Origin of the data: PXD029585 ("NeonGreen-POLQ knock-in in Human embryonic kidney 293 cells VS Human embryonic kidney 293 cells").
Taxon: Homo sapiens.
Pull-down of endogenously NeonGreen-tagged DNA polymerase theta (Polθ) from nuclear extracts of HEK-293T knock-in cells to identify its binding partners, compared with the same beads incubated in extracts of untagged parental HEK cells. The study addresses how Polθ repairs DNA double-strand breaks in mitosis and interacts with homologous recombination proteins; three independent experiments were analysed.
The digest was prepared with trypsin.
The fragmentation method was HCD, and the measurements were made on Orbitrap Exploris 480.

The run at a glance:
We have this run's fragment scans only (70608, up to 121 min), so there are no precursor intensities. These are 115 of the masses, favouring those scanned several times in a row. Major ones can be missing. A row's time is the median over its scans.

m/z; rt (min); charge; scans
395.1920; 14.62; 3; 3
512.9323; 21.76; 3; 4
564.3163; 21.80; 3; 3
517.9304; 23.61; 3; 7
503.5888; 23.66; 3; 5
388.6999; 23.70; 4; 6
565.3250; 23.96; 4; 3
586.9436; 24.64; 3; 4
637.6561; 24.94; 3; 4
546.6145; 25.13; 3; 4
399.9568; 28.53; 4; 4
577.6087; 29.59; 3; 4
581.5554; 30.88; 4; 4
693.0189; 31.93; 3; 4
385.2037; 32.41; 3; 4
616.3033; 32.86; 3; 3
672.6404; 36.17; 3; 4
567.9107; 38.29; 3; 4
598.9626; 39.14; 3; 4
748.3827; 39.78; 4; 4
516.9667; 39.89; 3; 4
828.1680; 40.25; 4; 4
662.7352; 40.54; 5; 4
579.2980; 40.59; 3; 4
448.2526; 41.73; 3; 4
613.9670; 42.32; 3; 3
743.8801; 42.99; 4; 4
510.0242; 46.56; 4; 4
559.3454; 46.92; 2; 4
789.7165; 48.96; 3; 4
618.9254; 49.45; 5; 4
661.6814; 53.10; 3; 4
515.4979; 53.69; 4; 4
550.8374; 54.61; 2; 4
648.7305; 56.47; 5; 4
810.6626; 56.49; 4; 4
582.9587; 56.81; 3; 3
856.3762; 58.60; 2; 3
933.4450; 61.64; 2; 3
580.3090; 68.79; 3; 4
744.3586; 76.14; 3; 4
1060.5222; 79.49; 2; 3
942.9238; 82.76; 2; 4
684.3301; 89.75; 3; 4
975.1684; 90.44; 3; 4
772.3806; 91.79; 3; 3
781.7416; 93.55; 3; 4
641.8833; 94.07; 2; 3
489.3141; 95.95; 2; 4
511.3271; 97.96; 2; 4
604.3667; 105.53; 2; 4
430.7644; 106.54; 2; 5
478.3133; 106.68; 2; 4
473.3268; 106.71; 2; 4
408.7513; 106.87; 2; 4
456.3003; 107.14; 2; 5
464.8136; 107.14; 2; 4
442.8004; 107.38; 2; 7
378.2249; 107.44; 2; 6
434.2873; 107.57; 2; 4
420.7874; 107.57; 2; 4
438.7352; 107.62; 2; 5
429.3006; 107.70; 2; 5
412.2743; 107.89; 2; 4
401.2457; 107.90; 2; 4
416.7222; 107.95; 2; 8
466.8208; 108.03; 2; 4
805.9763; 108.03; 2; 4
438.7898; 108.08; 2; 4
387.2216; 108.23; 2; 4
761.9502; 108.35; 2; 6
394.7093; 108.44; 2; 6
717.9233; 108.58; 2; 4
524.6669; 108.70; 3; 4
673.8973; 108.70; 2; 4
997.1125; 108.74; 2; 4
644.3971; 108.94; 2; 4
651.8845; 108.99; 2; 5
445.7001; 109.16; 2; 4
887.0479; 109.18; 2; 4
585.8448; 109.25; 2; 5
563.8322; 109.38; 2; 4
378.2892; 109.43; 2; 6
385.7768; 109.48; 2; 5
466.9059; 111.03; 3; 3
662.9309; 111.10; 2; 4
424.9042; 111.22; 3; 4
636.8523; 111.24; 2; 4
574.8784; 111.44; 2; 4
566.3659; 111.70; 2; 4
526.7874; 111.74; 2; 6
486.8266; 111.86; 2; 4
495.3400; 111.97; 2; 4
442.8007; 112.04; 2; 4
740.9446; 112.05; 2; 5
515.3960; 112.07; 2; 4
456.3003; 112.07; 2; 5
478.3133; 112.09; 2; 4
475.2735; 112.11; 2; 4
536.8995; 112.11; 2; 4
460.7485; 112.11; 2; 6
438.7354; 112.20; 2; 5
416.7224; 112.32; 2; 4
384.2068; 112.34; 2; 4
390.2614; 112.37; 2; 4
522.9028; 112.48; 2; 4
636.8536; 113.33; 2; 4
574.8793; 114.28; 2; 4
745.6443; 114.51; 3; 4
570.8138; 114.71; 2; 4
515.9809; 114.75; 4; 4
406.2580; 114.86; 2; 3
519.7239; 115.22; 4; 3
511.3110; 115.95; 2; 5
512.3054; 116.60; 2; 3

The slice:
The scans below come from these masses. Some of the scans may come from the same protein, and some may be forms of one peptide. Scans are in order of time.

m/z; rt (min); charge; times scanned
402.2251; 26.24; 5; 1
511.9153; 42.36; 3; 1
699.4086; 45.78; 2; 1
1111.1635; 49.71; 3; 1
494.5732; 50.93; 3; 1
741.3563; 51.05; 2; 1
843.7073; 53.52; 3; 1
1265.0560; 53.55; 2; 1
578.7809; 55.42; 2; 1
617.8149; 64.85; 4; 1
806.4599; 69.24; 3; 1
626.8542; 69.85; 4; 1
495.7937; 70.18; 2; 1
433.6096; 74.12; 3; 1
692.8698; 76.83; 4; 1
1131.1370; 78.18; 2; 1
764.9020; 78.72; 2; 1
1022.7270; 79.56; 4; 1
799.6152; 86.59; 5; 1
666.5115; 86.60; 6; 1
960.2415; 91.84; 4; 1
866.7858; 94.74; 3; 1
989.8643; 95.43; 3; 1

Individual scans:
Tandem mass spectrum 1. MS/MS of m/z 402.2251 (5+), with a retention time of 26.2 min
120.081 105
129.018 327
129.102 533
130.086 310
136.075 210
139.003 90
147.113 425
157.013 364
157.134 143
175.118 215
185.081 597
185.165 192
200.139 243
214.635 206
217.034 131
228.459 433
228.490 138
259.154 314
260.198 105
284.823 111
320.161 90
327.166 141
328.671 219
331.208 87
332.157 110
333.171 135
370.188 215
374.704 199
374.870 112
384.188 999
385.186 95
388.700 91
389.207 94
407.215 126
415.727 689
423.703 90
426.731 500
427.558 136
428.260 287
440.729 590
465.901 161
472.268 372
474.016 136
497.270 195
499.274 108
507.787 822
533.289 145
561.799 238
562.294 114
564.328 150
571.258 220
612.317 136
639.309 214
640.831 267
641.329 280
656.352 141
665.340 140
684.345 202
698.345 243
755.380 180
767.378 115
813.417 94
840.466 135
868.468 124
Annotated peaks: 147.113 y1; 260.198 y2; 415.727 y7^2; 472.268 y8^2; 507.787 y9^2; 564.328 y10^2; 639.309 b5; 320.161 b5^2; 384.188 b6^2; 440.729 b7^2; 497.270 b8^2; 129.102 y1-18; 130.086 y1-17; 813.417 y7-17; 407.215 y7-17^2; 499.274 y9-17^2; 200.139 a2
Matches:
* NIHHHQILAINRGENLK (0.99)

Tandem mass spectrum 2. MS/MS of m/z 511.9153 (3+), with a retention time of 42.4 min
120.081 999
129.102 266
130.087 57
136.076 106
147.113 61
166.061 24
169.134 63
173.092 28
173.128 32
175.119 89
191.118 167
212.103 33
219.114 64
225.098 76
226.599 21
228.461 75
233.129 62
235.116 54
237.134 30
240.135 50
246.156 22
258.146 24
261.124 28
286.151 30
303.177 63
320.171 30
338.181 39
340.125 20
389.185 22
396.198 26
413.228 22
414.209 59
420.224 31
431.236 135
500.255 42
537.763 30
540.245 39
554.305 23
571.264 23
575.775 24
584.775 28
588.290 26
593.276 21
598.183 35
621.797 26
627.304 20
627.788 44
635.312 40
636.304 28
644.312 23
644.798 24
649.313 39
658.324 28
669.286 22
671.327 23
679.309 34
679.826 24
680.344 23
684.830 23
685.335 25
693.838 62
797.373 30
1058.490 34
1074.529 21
Annotated peaks: no assignments
Matches: not identified

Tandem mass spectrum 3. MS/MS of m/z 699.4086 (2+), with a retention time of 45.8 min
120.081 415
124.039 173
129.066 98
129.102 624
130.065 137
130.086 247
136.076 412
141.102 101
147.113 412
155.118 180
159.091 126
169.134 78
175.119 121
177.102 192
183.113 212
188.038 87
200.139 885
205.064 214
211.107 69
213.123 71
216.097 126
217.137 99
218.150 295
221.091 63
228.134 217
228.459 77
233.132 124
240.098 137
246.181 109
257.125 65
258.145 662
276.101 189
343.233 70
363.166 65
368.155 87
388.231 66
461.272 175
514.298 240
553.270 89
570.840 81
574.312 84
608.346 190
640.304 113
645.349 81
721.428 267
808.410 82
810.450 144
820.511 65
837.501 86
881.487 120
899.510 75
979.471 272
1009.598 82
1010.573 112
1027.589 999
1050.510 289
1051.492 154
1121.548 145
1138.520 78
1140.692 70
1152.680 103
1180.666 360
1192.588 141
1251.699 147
Annotated peaks: 147.113 y1; 218.150 y2; 1027.589 y9; 514.298 y9^2; 570.840 y10^2; 258.145 b3; 1180.666 b11; 1251.699 b12; 129.102 y1-18; 130.086 y1-17; 200.139 y2-18; 1152.680 a11
Matches:
* SGLIPIRNVTEAK (0.90)
Likely interfering peptide: GM(+15.99)AAAGNYAWVNR/2 at m/z 698.83, with 175.119 y1; 205.064 b2; 276.101 b3; 388.231 y3; 574.312 y4; 645.349 y5; 808.410 y6; 979.471 y8; 1050.510 y9; 1121.548 y10; 1192.588 y11

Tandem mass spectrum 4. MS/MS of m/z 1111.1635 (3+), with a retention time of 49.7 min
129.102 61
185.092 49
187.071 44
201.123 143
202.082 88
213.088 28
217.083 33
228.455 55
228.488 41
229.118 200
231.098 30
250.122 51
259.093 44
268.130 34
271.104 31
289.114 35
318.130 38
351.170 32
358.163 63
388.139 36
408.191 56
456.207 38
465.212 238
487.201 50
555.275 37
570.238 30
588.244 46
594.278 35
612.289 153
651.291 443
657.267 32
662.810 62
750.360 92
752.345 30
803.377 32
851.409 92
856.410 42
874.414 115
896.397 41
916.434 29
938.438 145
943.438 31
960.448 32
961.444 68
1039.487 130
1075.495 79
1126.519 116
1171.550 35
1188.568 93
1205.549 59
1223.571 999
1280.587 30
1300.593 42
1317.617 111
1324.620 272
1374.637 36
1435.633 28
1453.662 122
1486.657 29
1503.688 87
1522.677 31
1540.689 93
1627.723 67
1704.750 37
Annotated peaks: 250.122 y2; 351.170 y3; 408.191 y4; 465.212 y5; 651.291 y6; 750.360 y7; 851.409 y8; 938.438 y9; 1039.487 y10; 1126.519 y11; 1223.571 y12; 612.289 y12^2; 1324.620 y13; 662.810 y13^2; 1453.662 y14; 1540.689 y15; 1627.723 y16; 229.118 b2; 358.163 b3; 487.201 b4; 803.377 b7; 874.414 b8; 961.444 b9; 1075.495 b10; 1188.568 b11; 1317.617 b12; 1374.637 b13; 1503.688 b14; 752.345 b14^2; 1704.750 b16; 896.397 b17^2; 129.102 y1-18; 1522.677 y15-18; 570.238 b5-18; 657.267 b6-18; 856.410 b8-18; 943.438 b9-18; 1171.550 b11-17; 1300.593 b12-17; 1486.657 b14-17; 201.123 a2; 185.092 internal-PS; 187.071 internal-EG; 202.082 internal-SN; 213.088 internal-ET-18; 217.083 internal-ES; 231.098 internal-ET; 259.093 internal-EE; 271.104 internal-SNS-18; 289.114 internal-SNS; 318.130 internal-ETS
Matches:
* VEEETSKASNLEGESNSSETPSTSTVWGGTCK (0.99)

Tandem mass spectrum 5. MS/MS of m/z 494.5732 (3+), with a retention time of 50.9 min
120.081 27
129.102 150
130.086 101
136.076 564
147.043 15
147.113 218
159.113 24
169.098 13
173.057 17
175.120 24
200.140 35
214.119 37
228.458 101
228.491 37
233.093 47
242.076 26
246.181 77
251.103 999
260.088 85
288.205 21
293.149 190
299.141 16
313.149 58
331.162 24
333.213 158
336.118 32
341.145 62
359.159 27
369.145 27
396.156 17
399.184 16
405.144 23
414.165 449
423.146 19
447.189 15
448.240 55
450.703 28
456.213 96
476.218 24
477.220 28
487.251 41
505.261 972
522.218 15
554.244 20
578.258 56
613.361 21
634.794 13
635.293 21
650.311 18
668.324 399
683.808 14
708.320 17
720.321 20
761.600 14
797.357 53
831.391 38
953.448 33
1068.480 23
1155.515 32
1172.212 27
Annotated peaks: 175.120 y1; 554.244 y4; 797.357 y6; 399.184 y6^2; 953.448 y8; 477.220 y8^2; 1068.480 y9; 1155.515 y10; 578.258 y10^2; 634.794 y11^2; 214.119 b2; 668.324 b7-17; 120.081 Imm-F
Matches:
* VNISDGVKDEFCR (0.90)

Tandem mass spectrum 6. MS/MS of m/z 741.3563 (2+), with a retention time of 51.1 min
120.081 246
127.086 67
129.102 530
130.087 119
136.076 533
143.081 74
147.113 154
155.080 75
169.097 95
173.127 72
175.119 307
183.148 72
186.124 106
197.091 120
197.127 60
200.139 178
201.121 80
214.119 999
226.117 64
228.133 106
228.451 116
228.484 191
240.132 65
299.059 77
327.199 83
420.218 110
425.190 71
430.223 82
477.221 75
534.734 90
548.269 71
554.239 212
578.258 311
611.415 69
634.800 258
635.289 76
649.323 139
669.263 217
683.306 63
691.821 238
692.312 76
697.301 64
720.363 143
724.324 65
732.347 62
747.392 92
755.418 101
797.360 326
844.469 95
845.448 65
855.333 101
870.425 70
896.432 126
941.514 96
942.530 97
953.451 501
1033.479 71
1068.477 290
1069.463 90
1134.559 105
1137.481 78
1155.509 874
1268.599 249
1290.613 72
The same neutral mass as scan 5, in a different charge state and at about the same time. Recurring here: that scan's y1, y4, y6, y8, y9, y10, y10^2 and y11^2.
Annotated peaks: 175.119 y1; 554.239 y4; 669.263 y5; 797.360 y6; 896.432 y7; 953.451 y8; 1068.477 y9; 1155.509 y10; 578.258 y10^2; 1268.599 y11; 634.800 y11^2; 691.821 y12^2; 214.119 b2; 327.199 b3; 683.306 y12-17^2; 197.091 b2-17; 186.124 a2; 732.347 prec-18^2; 173.127 internal-IS-28; 200.139 internal-NI-28; 201.121 internal-IS; 228.133 internal-NI; 120.081 Imm-F
Matches:
* VNISDGVKDEFCR (0.99)

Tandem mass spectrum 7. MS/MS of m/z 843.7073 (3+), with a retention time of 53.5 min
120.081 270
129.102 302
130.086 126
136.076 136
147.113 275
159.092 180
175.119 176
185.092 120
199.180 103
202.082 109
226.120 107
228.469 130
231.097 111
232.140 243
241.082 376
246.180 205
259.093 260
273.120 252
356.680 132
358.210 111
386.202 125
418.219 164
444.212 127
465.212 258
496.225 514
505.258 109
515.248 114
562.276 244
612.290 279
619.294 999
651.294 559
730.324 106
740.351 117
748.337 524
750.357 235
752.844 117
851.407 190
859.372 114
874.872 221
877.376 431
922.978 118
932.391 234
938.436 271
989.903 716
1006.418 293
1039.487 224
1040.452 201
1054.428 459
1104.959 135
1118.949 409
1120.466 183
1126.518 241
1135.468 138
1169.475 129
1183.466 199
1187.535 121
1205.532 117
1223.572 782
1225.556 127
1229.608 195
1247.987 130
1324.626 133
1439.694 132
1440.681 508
Relative to scan 4, this peptide measures about 802.37 Da lighter. Recurring here: scan 4's y7, y8, y9, y10, y11, y12, y12^2 and y13. Shifted by that mass: scan 4's b10 to 273.120 (b3 here), b11 to 386.202 (b4 here), b12 to 515.248 (b5 here).
Annotated peaks: 147.113 y1; 465.212 y5; 651.294 y6; 750.357 y7; 851.407 y8; 938.436 y9; 1039.487 y10; 1126.518 y11; 1223.572 y12; 612.290 y12^2; 1324.626 y13; 273.120 b3; 386.202 b4; 515.248 b5; 129.102 y1-18; 130.086 y1-17; 358.210 a4; 159.092 Imm-W
Matches:
* ASNLEGESNSSETPSTSTVWGGTCK (0.99)
Likely interfering peptide: SHRDPFFGGMTRDEDDDEEEEEEGGSWGR/4 at m/z 843.59, with 175.119 y1; 232.140 y2; 418.219 y3; 496.225 b4; 562.276 y5; 619.294 y6; 740.351 b6; 748.337 y7; 877.376 y8; 1006.418 y9; 1135.468 y10

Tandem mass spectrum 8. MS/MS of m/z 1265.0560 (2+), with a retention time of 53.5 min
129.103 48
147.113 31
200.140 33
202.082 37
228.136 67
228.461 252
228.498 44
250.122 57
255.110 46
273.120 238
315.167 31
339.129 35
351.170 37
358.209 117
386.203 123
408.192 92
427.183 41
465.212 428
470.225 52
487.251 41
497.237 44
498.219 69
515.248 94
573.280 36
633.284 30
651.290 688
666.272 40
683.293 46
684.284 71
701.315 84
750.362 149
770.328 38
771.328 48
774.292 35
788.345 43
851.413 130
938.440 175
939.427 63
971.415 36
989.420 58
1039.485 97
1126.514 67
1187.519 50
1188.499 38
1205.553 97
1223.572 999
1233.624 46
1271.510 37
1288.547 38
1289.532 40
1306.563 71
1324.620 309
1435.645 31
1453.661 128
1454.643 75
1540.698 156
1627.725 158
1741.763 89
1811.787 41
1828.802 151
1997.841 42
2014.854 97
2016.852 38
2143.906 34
Same neutral mass as scan 7, at another charge and at about the same time. Recurring here: scan 7's y6, y7, y8, y9, y10, y11, y12 and y13.
Annotated peaks: 147.113 y1; 250.122 y2; 351.170 y3; 408.192 y4; 465.212 y5; 651.290 y6; 750.362 y7; 851.413 y8; 938.440 y9; 1039.485 y10; 1126.514 y11; 1223.572 y12; 1324.620 y13; 1453.661 y14; 1540.698 y15; 1627.725 y16; 1741.763 y17; 1828.802 y18; 2014.854 y20; 2143.906 y21; 273.120 b3; 386.203 b4; 515.248 b5; 701.315 b7; 788.345 b8; 989.420 b10; 129.103 y1-18; 633.284 y6-18; 1205.553 y12-18; 1435.645 y14-18; 1811.787 y18-17; 1997.841 y20-17; 255.110 b3-18; 497.237 b5-18; 498.219 b5-17; 683.293 b7-18; 684.284 b7-17; 770.328 b8-18; 971.415 b10-18; 358.209 a4; 487.251 a5; 200.140 internal-NL-28; 202.082 internal-SN; 228.136 internal-NL; 315.167 internal-SNL
Matches:
* ASNLEGESNSSETPSTSTVWGGTCK (0.99)

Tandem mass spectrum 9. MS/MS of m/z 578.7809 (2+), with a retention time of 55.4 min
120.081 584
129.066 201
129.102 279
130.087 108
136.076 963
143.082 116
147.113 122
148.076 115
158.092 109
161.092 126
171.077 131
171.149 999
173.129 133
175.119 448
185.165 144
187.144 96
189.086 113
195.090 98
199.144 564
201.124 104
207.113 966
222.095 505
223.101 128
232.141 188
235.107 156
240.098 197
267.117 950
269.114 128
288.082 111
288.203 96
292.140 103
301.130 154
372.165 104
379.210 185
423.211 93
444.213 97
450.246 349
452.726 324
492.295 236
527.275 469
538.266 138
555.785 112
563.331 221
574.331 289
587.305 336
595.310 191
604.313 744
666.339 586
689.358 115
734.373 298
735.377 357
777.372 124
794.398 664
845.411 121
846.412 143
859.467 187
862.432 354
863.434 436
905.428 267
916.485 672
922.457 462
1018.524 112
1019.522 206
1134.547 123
Annotated peaks: 175.119 y1; 288.203 y2; 492.295 y4; 563.331 y5; 666.339 y6; 794.398 y7; 922.457 y8; 235.107 b2; 158.092 y1-17; 777.372 y7-17; 905.428 y8-17; 207.113 a2; 120.081 Imm-F
Matches:
* SFQQCAGFIR (0.99)
Likely interfering peptide: MYSTDDGVQFHAFGR/3 at m/z 577.59, with 232.141 y2; 379.210 y3; 450.246 y4; 587.305 y5; 734.373 y6; 862.432 y7; 1018.524 y9

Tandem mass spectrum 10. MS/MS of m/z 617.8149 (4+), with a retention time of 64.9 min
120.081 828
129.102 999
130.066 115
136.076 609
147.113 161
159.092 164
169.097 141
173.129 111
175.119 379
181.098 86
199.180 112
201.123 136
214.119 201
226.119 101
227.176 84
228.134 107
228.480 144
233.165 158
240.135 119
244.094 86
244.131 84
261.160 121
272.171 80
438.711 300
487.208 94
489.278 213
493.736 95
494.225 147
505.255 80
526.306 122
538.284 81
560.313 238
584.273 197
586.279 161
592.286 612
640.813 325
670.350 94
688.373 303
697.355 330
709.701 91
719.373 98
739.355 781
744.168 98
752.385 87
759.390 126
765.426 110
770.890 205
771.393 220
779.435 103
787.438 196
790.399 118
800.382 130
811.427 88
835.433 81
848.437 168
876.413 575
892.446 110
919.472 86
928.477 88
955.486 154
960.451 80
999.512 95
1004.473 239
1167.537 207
Annotated peaks: 175.119 y1; 505.255 y4; 592.286 y5; 739.355 y6; 876.413 y7; 438.711 y7^2; 1004.473 y8; 1167.537 y9; 584.273 y9^2; 640.813 y10^2; 697.355 y11^2; 770.890 y12^2; 892.446 y14^2; 999.512 y16^2; 752.385 y18^3; 790.399 y19^3; 214.119 b2; 586.279 b5; 800.382 b7; 928.477 b8; 493.736 y8-18^2; 494.225 y8-17^2; 199.180 internal-LL-28; 227.176 internal-LL; 228.134 internal-NI; 233.165 internal-FL-28; 244.094 internal-NE; 244.131 internal-KD; 261.160 internal-FL; 120.081 Imm-F; 136.076 Imm-Y; 771.393 y12^2 iso1
Matches:
* VNEKDVDKFLLYQHFSCNIR (0.99)

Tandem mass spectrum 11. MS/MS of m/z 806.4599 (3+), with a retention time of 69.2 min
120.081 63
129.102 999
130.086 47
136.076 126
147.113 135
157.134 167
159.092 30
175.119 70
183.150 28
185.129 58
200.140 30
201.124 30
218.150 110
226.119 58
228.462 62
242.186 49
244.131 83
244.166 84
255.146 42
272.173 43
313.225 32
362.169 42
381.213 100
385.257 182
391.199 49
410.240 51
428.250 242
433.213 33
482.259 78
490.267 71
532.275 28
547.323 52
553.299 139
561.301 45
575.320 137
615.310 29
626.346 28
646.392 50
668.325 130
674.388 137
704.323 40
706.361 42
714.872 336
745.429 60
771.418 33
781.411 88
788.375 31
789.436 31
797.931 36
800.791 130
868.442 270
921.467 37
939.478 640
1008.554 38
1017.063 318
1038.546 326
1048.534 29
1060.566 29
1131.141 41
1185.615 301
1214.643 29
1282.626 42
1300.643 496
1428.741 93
Annotated peaks: 175.119 y1; 272.173 y2; 385.257 y3; 1131.141 y21^2; 626.346 b12^2; 1017.063 b19^2; 255.146 y2-17; 1008.554 b19-17^2; 800.791 prec-17^3
Matches:
* RSLGLGPGERVEVQVLNIDIPR (0.90)
Likely interfering peptide: ALKDFVASIDATYAK/2 at m/z 806.93, with 147.113 y1; 185.129 b2; 218.150 y2; 313.225 b3; 381.213 y3; 428.250 b4; 482.259 y4; 553.299 y5; 575.320 b5; 668.325 y6; 674.388 b6; 745.429 b7; 781.411 y7; 868.442 y8; 939.478 y9; 1038.546 y10; 1060.566 b10; 1185.615 y11; 1300.643 y12; 1428.741 y13

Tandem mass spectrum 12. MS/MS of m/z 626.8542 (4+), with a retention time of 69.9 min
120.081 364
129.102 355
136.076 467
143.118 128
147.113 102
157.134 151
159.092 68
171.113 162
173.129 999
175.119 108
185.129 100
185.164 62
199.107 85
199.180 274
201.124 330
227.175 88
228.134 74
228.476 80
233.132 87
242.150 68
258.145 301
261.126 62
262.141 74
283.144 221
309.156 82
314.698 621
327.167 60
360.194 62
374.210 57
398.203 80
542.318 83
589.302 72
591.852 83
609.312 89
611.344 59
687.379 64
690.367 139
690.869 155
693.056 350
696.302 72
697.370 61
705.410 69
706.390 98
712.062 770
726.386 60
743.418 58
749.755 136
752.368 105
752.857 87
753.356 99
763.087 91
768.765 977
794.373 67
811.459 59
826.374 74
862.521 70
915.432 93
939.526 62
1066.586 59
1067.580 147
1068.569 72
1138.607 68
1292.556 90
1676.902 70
Annotated peaks: 175.119 y1; 314.698 y5^2; 743.418 y6; 542.318 y9^2; 591.852 y10^2; 705.410 y12^2; 693.056 y18^3; 712.062 y19^3; 749.755 y20^3; 768.765 y21^3; 201.124 b2; 258.145 b3; 726.386 y6-17; 173.129 a2; 143.118 internal-LG-28; 171.113 internal-LG; 228.134 internal-VQ
Matches:
* SLGLGPGERVEVQVLNIDIPRSR (0.90)
Likely interfering peptide: LIM(+15.99)LVDDFYYGRDGGK/3 at m/z 626.64, with 147.113 y1; 227.175 b2; 374.210 b3; 589.302 y6; 752.368 y7; 915.432 y8; 1292.556 y11

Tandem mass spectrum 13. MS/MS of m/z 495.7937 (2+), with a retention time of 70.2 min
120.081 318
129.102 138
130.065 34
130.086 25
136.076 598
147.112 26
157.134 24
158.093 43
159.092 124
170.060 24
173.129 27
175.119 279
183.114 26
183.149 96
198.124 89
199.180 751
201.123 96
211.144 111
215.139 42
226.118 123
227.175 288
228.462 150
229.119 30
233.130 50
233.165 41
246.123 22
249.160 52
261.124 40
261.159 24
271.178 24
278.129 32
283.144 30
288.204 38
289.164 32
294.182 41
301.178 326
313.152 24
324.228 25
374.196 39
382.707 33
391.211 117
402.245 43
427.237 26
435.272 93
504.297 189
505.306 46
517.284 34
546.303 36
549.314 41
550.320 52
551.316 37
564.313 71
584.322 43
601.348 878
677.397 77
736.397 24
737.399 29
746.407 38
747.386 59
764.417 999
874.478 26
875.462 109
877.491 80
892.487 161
Annotated peaks: 175.119 y1; 278.129 y2; 391.211 y3; 504.297 y4; 601.348 y5; 301.178 y5^2; 764.417 y6; 382.707 y6^2; 877.491 y7; 227.175 b2; 158.093 y1-17; 584.322 y5-17; 747.386 y6-17; 374.196 y6-17^2; 199.180 a2; 183.149 internal-PL-28; 211.144 internal-PL; 233.130 internal-YP-28; 261.124 internal-YP; 324.228 internal-PLL; 427.237 internal-PLLC; 136.076 Imm-Y
Matches:
* LIYPLLCR (0.99)

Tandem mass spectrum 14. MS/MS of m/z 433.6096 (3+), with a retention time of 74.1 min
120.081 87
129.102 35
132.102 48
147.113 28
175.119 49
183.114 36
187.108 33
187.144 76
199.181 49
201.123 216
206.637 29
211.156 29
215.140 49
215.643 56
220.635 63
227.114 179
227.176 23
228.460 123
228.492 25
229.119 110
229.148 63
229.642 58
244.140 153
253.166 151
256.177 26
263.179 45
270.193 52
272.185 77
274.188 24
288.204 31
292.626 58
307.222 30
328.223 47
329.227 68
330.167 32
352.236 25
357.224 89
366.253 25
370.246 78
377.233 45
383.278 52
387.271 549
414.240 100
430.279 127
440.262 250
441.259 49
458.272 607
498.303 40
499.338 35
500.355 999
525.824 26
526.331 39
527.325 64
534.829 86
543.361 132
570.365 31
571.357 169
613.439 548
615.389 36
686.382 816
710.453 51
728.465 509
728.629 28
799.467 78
Annotated peaks: 132.102 y1; 387.271 y3; 500.355 y4; 613.439 y5; 307.222 y5^2; 728.465 y6; 244.140 b2; 357.224 b3; 458.272 b4; 229.642 b4^2; 571.357 b5; 686.382 b6; 799.467 b7; 534.829 b9^2; 370.246 y3-17; 710.453 y6-18; 227.114 b2-17; 440.262 b4-18; 220.635 b4-18^2; 525.824 b9-18^2; 329.227 a3; 430.279 a4; 543.361 a5; 187.144 internal-IT-28; 199.181 internal-LI-28; 201.123 internal-LD-28; 215.140 internal-IT; 227.176 internal-LI; 229.119 internal-LD; 256.177 internal-RV; 270.193 internal-RI; 328.223 internal-ITL; 330.167 internal-TLD; 383.278 internal-LIR; 498.303 internal-DLIR
Matches:
* SRITLDLIRVL (0.99)

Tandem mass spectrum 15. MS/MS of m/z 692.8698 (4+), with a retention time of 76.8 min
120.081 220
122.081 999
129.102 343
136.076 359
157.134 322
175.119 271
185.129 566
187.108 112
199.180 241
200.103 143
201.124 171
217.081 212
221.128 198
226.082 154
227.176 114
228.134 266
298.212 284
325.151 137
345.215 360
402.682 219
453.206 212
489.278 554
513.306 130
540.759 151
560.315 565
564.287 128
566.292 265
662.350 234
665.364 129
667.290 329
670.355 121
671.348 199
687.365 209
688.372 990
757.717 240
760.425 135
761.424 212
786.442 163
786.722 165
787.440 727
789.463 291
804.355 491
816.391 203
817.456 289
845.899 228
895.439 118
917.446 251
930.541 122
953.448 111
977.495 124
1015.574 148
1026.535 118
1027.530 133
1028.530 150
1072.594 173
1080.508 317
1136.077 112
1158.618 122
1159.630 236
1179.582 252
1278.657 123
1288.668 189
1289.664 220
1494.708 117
Annotated peaks: 175.119 y1; 564.287 y5; 667.290 y6; 804.355 y7; 402.682 y7^2; 917.446 y8; 1080.508 y9; 540.759 y9^2; 1179.582 y10; 1278.657 y11; 1494.708 y13; 816.391 y14^2; 1136.077 y20^2; 757.717 y20^3; 786.722 y21^3; 185.129 b2; 298.212 b3; 786.442 b15-18^2; 1288.668 b24-18^2; 157.134 a2; 688.372 prec-18^4; 453.206 internal-HTDV; 120.081 Imm-F; 136.076 Imm-Y
Matches:
* LAIISPTSQILHTDVVYLHCGQGFR (0.99)

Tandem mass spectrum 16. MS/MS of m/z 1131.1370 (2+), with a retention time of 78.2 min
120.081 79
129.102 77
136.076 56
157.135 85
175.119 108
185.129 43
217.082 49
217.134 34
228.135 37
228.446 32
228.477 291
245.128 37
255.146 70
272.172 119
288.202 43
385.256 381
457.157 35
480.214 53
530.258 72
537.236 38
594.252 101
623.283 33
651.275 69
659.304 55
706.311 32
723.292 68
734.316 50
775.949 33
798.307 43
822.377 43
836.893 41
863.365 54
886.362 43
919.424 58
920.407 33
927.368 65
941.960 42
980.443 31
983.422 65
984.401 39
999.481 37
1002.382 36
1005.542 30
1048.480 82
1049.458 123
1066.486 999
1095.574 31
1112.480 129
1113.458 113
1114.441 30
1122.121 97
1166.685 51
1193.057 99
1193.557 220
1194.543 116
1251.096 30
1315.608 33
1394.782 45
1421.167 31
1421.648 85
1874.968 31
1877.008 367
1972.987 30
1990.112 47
Against scan 11, the neutral mass is about 156.10 Da lighter. The peaks in common include scan 11's y1, y2 and y3.
Annotated peaks: 175.119 y1; 272.172 y2; 385.256 y3; 1166.685 y10; 1394.782 y12; 775.949 y13^2; 1095.574 b11; 1877.008 b18; 1990.112 b19; 255.146 y2-17; 1122.121 prec-18^2; 228.135 internal-GLG
Matches:
* SLGLGPGERVEVQVLNIDIPR (0.90)

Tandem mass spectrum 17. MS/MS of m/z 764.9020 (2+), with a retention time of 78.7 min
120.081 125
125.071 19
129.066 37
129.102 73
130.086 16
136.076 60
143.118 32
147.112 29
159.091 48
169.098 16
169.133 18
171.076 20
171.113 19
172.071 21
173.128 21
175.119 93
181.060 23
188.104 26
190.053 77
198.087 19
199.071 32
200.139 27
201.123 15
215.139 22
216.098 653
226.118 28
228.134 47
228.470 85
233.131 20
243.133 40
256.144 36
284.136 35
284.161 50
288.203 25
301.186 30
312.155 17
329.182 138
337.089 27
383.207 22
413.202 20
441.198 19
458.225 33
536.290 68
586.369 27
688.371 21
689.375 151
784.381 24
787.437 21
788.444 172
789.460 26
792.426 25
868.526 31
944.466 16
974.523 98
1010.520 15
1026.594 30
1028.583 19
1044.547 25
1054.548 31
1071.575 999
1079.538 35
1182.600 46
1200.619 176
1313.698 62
Annotated peaks: 175.119 y1; 288.203 y2; 586.369 y5; 689.375 y6; 788.444 y7; 974.523 y8; 1071.575 y9; 536.290 y9^2; 1200.619 y10; 1313.698 y11; 216.098 b2; 329.182 b3; 458.225 b4; 1054.548 y9-17; 1182.600 y10-18; 198.087 b2-18; 199.071 b2-17; 312.155 b3-17; 441.198 b4-17; 188.104 a2; 301.186 a3; 200.139 internal-NI-28; 215.139 internal-IE-28; 228.134 internal-NI; 243.133 internal-IE; 383.207 internal-PWV; 159.091 Imm-W
Matches:
* TNIEPWVCANIIR (0.99)

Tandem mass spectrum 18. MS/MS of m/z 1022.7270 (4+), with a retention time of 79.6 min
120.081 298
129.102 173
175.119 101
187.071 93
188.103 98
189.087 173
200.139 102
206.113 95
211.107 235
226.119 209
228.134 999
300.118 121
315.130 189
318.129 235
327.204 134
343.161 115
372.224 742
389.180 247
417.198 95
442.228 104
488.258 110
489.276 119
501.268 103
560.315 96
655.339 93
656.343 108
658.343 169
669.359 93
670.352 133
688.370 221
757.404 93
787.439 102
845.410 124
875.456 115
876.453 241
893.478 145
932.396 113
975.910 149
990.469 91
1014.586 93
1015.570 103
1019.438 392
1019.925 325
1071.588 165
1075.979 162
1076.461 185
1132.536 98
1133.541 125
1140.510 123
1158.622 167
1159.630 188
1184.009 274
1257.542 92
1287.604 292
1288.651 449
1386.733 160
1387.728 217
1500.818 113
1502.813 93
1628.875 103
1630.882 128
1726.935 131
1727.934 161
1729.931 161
Annotated peaks: 372.224 y3; 501.268 y4; 845.410 y7; 932.396 y16^2; 975.910 y17^2; 1019.438 y18^2; 1075.979 y19^2; 1140.510 y20^2; 1184.009 y21^2; 1257.542 y22^2; 1287.604 y34^3; 228.134 b2; 327.204 b3; 669.359 b6; 129.102 y1-18; 211.107 b2-17; 200.139 a2; 343.161 internal-VQD; 417.198 internal-SELS; 442.228 internal-VQDV; 120.081 Imm-F
Matches:
* VQVQDVVLKDEFSSFSELSSASEEDDKEDSAWEPQK (0.90)

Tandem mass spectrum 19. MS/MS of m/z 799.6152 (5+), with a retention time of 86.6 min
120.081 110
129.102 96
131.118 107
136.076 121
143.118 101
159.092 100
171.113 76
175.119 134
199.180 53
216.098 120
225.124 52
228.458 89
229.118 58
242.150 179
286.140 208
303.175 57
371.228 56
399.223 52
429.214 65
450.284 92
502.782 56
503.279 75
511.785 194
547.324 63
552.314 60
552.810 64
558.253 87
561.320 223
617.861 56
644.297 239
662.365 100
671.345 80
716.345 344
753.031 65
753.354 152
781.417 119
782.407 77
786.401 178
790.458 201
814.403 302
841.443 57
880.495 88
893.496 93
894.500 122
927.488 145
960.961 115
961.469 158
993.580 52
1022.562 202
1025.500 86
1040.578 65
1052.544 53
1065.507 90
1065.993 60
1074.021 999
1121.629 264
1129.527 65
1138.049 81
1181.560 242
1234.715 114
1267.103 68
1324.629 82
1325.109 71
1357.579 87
Annotated peaks: 175.119 y1; 450.284 y3; 662.365 y5; 790.458 y6; 1052.544 y8; 786.401 y12^2; 960.961 y15^2; 1074.021 y17^2; 716.345 y17^3; 1138.049 y18^2; 1181.560 y19^2; 242.150 b2; 781.417 b7; 894.500 b8; 1022.562 b9; 511.785 b9^2; 1121.629 b10; 561.320 b10^2; 1234.715 b11; 617.861 b11^2; 1065.507 y17-17^2; 1129.527 y18-17^2; 225.124 b2-17; 502.782 b9-18^2; 552.314 b10-18^2; 552.810 b10-17^2; 143.118 internal-GL-28; 171.113 internal-GL; 216.098 internal-SQ; 229.118 internal-ID; 286.140 internal-IDG; 399.223 internal-IIDG; 120.081 Imm-F; 961.469 y15^2 iso1
Matches:
* LQTTVHTLQVIIDGLSQPESFDFRTDFDKPDFKR (0.99)
Likely interfering peptide: EIWELIGIPEDQR/2 at m/z 799.42, with 303.175 y2; 429.214 b3; 558.253 b4; 644.297 y5; 671.345 b5; 814.403 y7; 841.443 b7; 927.488 y8; 1040.578 y9

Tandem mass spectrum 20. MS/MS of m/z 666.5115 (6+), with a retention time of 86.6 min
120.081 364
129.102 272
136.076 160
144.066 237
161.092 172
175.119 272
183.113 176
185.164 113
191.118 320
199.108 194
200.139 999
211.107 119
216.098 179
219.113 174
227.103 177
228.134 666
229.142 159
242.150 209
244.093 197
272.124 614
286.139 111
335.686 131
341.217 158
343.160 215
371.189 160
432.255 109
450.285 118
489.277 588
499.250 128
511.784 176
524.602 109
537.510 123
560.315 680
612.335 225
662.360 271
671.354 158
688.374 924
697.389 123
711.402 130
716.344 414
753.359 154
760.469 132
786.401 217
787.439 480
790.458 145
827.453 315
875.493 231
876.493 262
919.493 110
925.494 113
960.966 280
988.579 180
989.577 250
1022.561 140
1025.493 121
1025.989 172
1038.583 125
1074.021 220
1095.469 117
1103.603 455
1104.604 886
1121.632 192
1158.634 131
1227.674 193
The same neutral mass as scan 19, at another charge and at about the same time. Recurring here: scan 19's y1, y3, y5, y6, y12^2, y15^2, y17^2 and y17^3.
Annotated peaks: 175.119 y1; 450.285 y3; 662.360 y5; 790.458 y6; 786.401 y12^2; 524.602 y12^3; 960.966 y15^2; 1025.493 y16^2; 1074.021 y17^2; 716.344 y17^3; 242.150 b2; 1022.561 b9; 511.784 b9^2; 1121.632 b10; 876.493 b8-18; 1104.604 b10-17; 286.139 internal-IDG; 341.217 internal-LQV; 120.081 Imm-F; 1025.989 y16^2 iso1
Matches:
* LQTTVHTLQVIIDGLSQPESFDFRTDFDKPDFKR (0.90)

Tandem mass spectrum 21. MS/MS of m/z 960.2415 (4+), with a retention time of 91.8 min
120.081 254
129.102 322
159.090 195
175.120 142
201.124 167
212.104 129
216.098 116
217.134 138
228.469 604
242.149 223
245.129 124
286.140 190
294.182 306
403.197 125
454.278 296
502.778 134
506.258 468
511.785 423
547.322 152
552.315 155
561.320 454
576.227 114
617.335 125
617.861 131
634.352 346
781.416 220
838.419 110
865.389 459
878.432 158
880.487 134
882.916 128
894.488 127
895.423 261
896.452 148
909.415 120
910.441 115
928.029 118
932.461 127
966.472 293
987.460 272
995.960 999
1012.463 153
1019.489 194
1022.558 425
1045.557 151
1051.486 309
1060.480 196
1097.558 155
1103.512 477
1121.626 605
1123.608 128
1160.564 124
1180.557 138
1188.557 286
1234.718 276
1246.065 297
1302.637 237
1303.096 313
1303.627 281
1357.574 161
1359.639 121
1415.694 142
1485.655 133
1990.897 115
Compared with scan 20, this peptide measures about 156.09 Da lighter. Shared peaks include scan 20's b2, b9, b9^2 and b10. Shifted by that mass, divided by the ion's charge: that scan's y5 to 506.258 (y4 here), y15^2 to 882.916 (y14^2 here), y17^2 to 995.960 (y16^2 here).
Annotated peaks: 294.182 y2; 506.258 y4; 634.352 y5; 896.452 y7; 1415.694 y11; 882.916 y14^2; 1990.897 y16; 995.960 y16^2; 1103.512 y18^2; 1188.557 y20^2; 1246.065 y21^2; 1302.637 y22^2; 242.149 b2; 781.416 b7; 894.488 b8; 1022.558 b9; 511.785 b9^2; 1121.626 b10; 561.320 b10^2; 1234.718 b11; 617.861 b11^2; 129.102 y1-18; 617.335 y5-17; 878.432 y7-18; 987.460 y16-17^2; 1051.486 y17-17^2; 502.778 b9-18^2; 552.315 b10-18^2; 201.124 internal-TV; 216.098 internal-SQ; 286.140 internal-IDG; 576.227 internal-PESFD; 120.081 Imm-F
Matches:
* LQTTVHTLQVIIDGLSQPESFDFRTDFDKPDFK (0.99)

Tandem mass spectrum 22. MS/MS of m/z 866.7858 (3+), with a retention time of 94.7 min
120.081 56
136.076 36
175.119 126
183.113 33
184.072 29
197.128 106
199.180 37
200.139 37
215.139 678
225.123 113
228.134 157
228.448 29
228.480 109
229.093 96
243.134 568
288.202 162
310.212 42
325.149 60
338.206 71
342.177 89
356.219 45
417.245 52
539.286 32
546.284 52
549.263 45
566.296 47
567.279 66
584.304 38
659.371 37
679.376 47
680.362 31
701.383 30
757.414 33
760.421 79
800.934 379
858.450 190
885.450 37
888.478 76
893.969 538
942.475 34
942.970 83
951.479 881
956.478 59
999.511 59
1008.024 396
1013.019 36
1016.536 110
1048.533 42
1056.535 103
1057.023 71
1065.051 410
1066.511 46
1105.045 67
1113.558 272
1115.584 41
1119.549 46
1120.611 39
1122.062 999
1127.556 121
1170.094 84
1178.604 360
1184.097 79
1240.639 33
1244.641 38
Annotated peaks: 175.119 y1; 288.202 y2; 417.245 y3; 546.284 y4; 659.371 y5; 760.421 y6; 888.478 y7; 1016.536 y8; 1244.641 y10; 757.414 y12^2; 800.934 y13^2; 858.450 y14^2; 893.969 y15^2; 951.479 y16^2; 1008.024 y17^2; 1065.051 y18^2; 1122.062 y19^2; 1178.604 y20^2; 243.134 b2; 356.219 b3; 584.304 b5; 999.511 y8-17; 885.450 y15-17^2; 942.475 y16-18^2; 942.970 y16-17^2; 1056.535 y18-17^2; 1113.558 y19-17^2; 1170.094 y20-17^2; 225.123 b2-18; 338.206 b3-18; 566.296 b5-18; 567.279 b5-17; 679.376 b6-18; 680.362 b6-17; 215.139 a2; 200.139 internal-IN-28; 228.134 internal-IN; 229.093 internal-NN; 342.177 internal-INN
Matches:
* ELINNLDADSLREVQQTLEELR (0.99)

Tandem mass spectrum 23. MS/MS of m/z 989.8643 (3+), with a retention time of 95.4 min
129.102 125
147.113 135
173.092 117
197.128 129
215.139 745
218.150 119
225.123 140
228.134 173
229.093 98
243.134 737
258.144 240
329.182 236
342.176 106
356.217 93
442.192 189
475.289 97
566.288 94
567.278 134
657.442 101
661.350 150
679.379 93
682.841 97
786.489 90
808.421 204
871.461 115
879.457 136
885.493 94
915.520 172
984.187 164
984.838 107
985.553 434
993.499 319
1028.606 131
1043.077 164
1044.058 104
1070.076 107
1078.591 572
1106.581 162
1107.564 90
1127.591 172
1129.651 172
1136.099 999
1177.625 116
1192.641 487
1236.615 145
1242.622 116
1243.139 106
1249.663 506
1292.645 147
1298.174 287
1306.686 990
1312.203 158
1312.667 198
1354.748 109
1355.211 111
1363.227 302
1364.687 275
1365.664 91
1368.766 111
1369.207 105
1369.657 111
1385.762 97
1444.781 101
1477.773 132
Relative to scan 22, this peptide measures about 369.24 Da heavier. Shared peaks include that scan's b2 and b3. Moved by the same mass: that scan's y2 to 657.442 (y6 here), y3 to 786.489 (y7 here), y4 to 915.520 (y8 here), y5 to 1028.606 (y9 here), y6 to 1129.651 (y10 here).
Annotated peaks: 147.113 y1; 218.150 y2; 657.442 y6; 786.489 y7; 915.520 y8; 1028.606 y9; 1129.651 y10; 1385.762 y12; 885.493 y15^2; 985.553 y17^2; 1043.077 y18^2; 1078.591 y19^2; 1136.099 y20^2; 1192.641 y21^2; 1249.663 y22^2; 1306.686 y23^2; 871.461 y23^3; 1363.227 y24^2; 243.134 b2; 356.217 b3; 129.102 y1-18; 1368.766 y12-17; 1070.076 y19-17^2; 1127.591 y20-17^2; 1298.174 y23-17^2; 225.123 b2-18; 566.288 b5-18; 567.278 b5-17; 679.379 b6-18; 215.139 a2; 984.187 prec-17^3; 228.134 internal-IN; 229.093 internal-NN; 342.176 internal-INN
Matches:
* ELINNLDADSLREVQQTLEELRAVAK (0.99)

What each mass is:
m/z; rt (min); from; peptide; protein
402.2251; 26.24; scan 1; NIHHHQILAINRGENLK; SRBD1
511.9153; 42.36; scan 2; unknown; -
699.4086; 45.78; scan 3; SGLIPIRNVTEAK; SRBD1
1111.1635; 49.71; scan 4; VEEETSKASNLEGESNSSETPSTSTVWGGTCK; SRBD1
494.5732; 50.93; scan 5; VNISDGVKDEFCR; SRBD1
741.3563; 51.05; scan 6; VNISDGVKDEFCR; SRBD1
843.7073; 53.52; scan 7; ASNLEGESNSSETPSTSTVWGGTCK; SRBD1
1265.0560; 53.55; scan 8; ASNLEGESNSSETPSTSTVWGGTCK; SRBD1
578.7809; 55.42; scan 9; SFQQCAGFIR; SRBD1
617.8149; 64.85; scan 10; VNEKDVDKFLLYQHFSCNIR; SRBD1
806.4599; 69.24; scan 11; RSLGLGPGERVEVQVLNIDIPR; SRBD1
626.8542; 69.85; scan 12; SLGLGPGERVEVQVLNIDIPRSR; SRBD1
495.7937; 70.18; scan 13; LIYPLLCR; SRBD1
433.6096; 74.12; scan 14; SRITLDLIRVL; SRBD1
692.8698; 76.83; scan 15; LAIISPTSQILHTDVVYLHCGQGFR; SRBD1
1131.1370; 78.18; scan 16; SLGLGPGERVEVQVLNIDIPR; SRBD1
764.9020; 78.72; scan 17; TNIEPWVCANIIR; SRBD1
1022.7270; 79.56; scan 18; VQVQDVVLKDEFSSFSELSSASEEDDKEDSAWEPQK; SRBD1
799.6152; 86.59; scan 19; LQTTVHTLQVIIDGLSQPESFDFRTDFDKPDFKR; SRBD1
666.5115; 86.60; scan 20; LQTTVHTLQVIIDGLSQPESFDFRTDFDKPDFKR; SRBD1
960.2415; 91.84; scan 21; LQTTVHTLQVIIDGLSQPESFDFRTDFDKPDFK; SRBD1
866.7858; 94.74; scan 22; ELINNLDADSLREVQQTLEELR; SRBD1
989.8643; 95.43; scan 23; ELINNLDADSLREVQQTLEELRAVAK; SRBD1

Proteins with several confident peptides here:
- Scans 1, 3, 4, 5, 6, 7, 8, 9, 10, 11, 12, 13, 14, 15, 16, 17, 18, 19, 20, 21, 22 and 23: 19 peptides of S1 RNA-binding domain-containing protein 1 (SRBD1, Q8N5C6). These scans cover residues 10-45, 135-166, 222-234, 251-276, 410-446, 452-464, 496-503, 552-576, 758-767, 875-908, 943-955 and 963-995 of its 995 residues.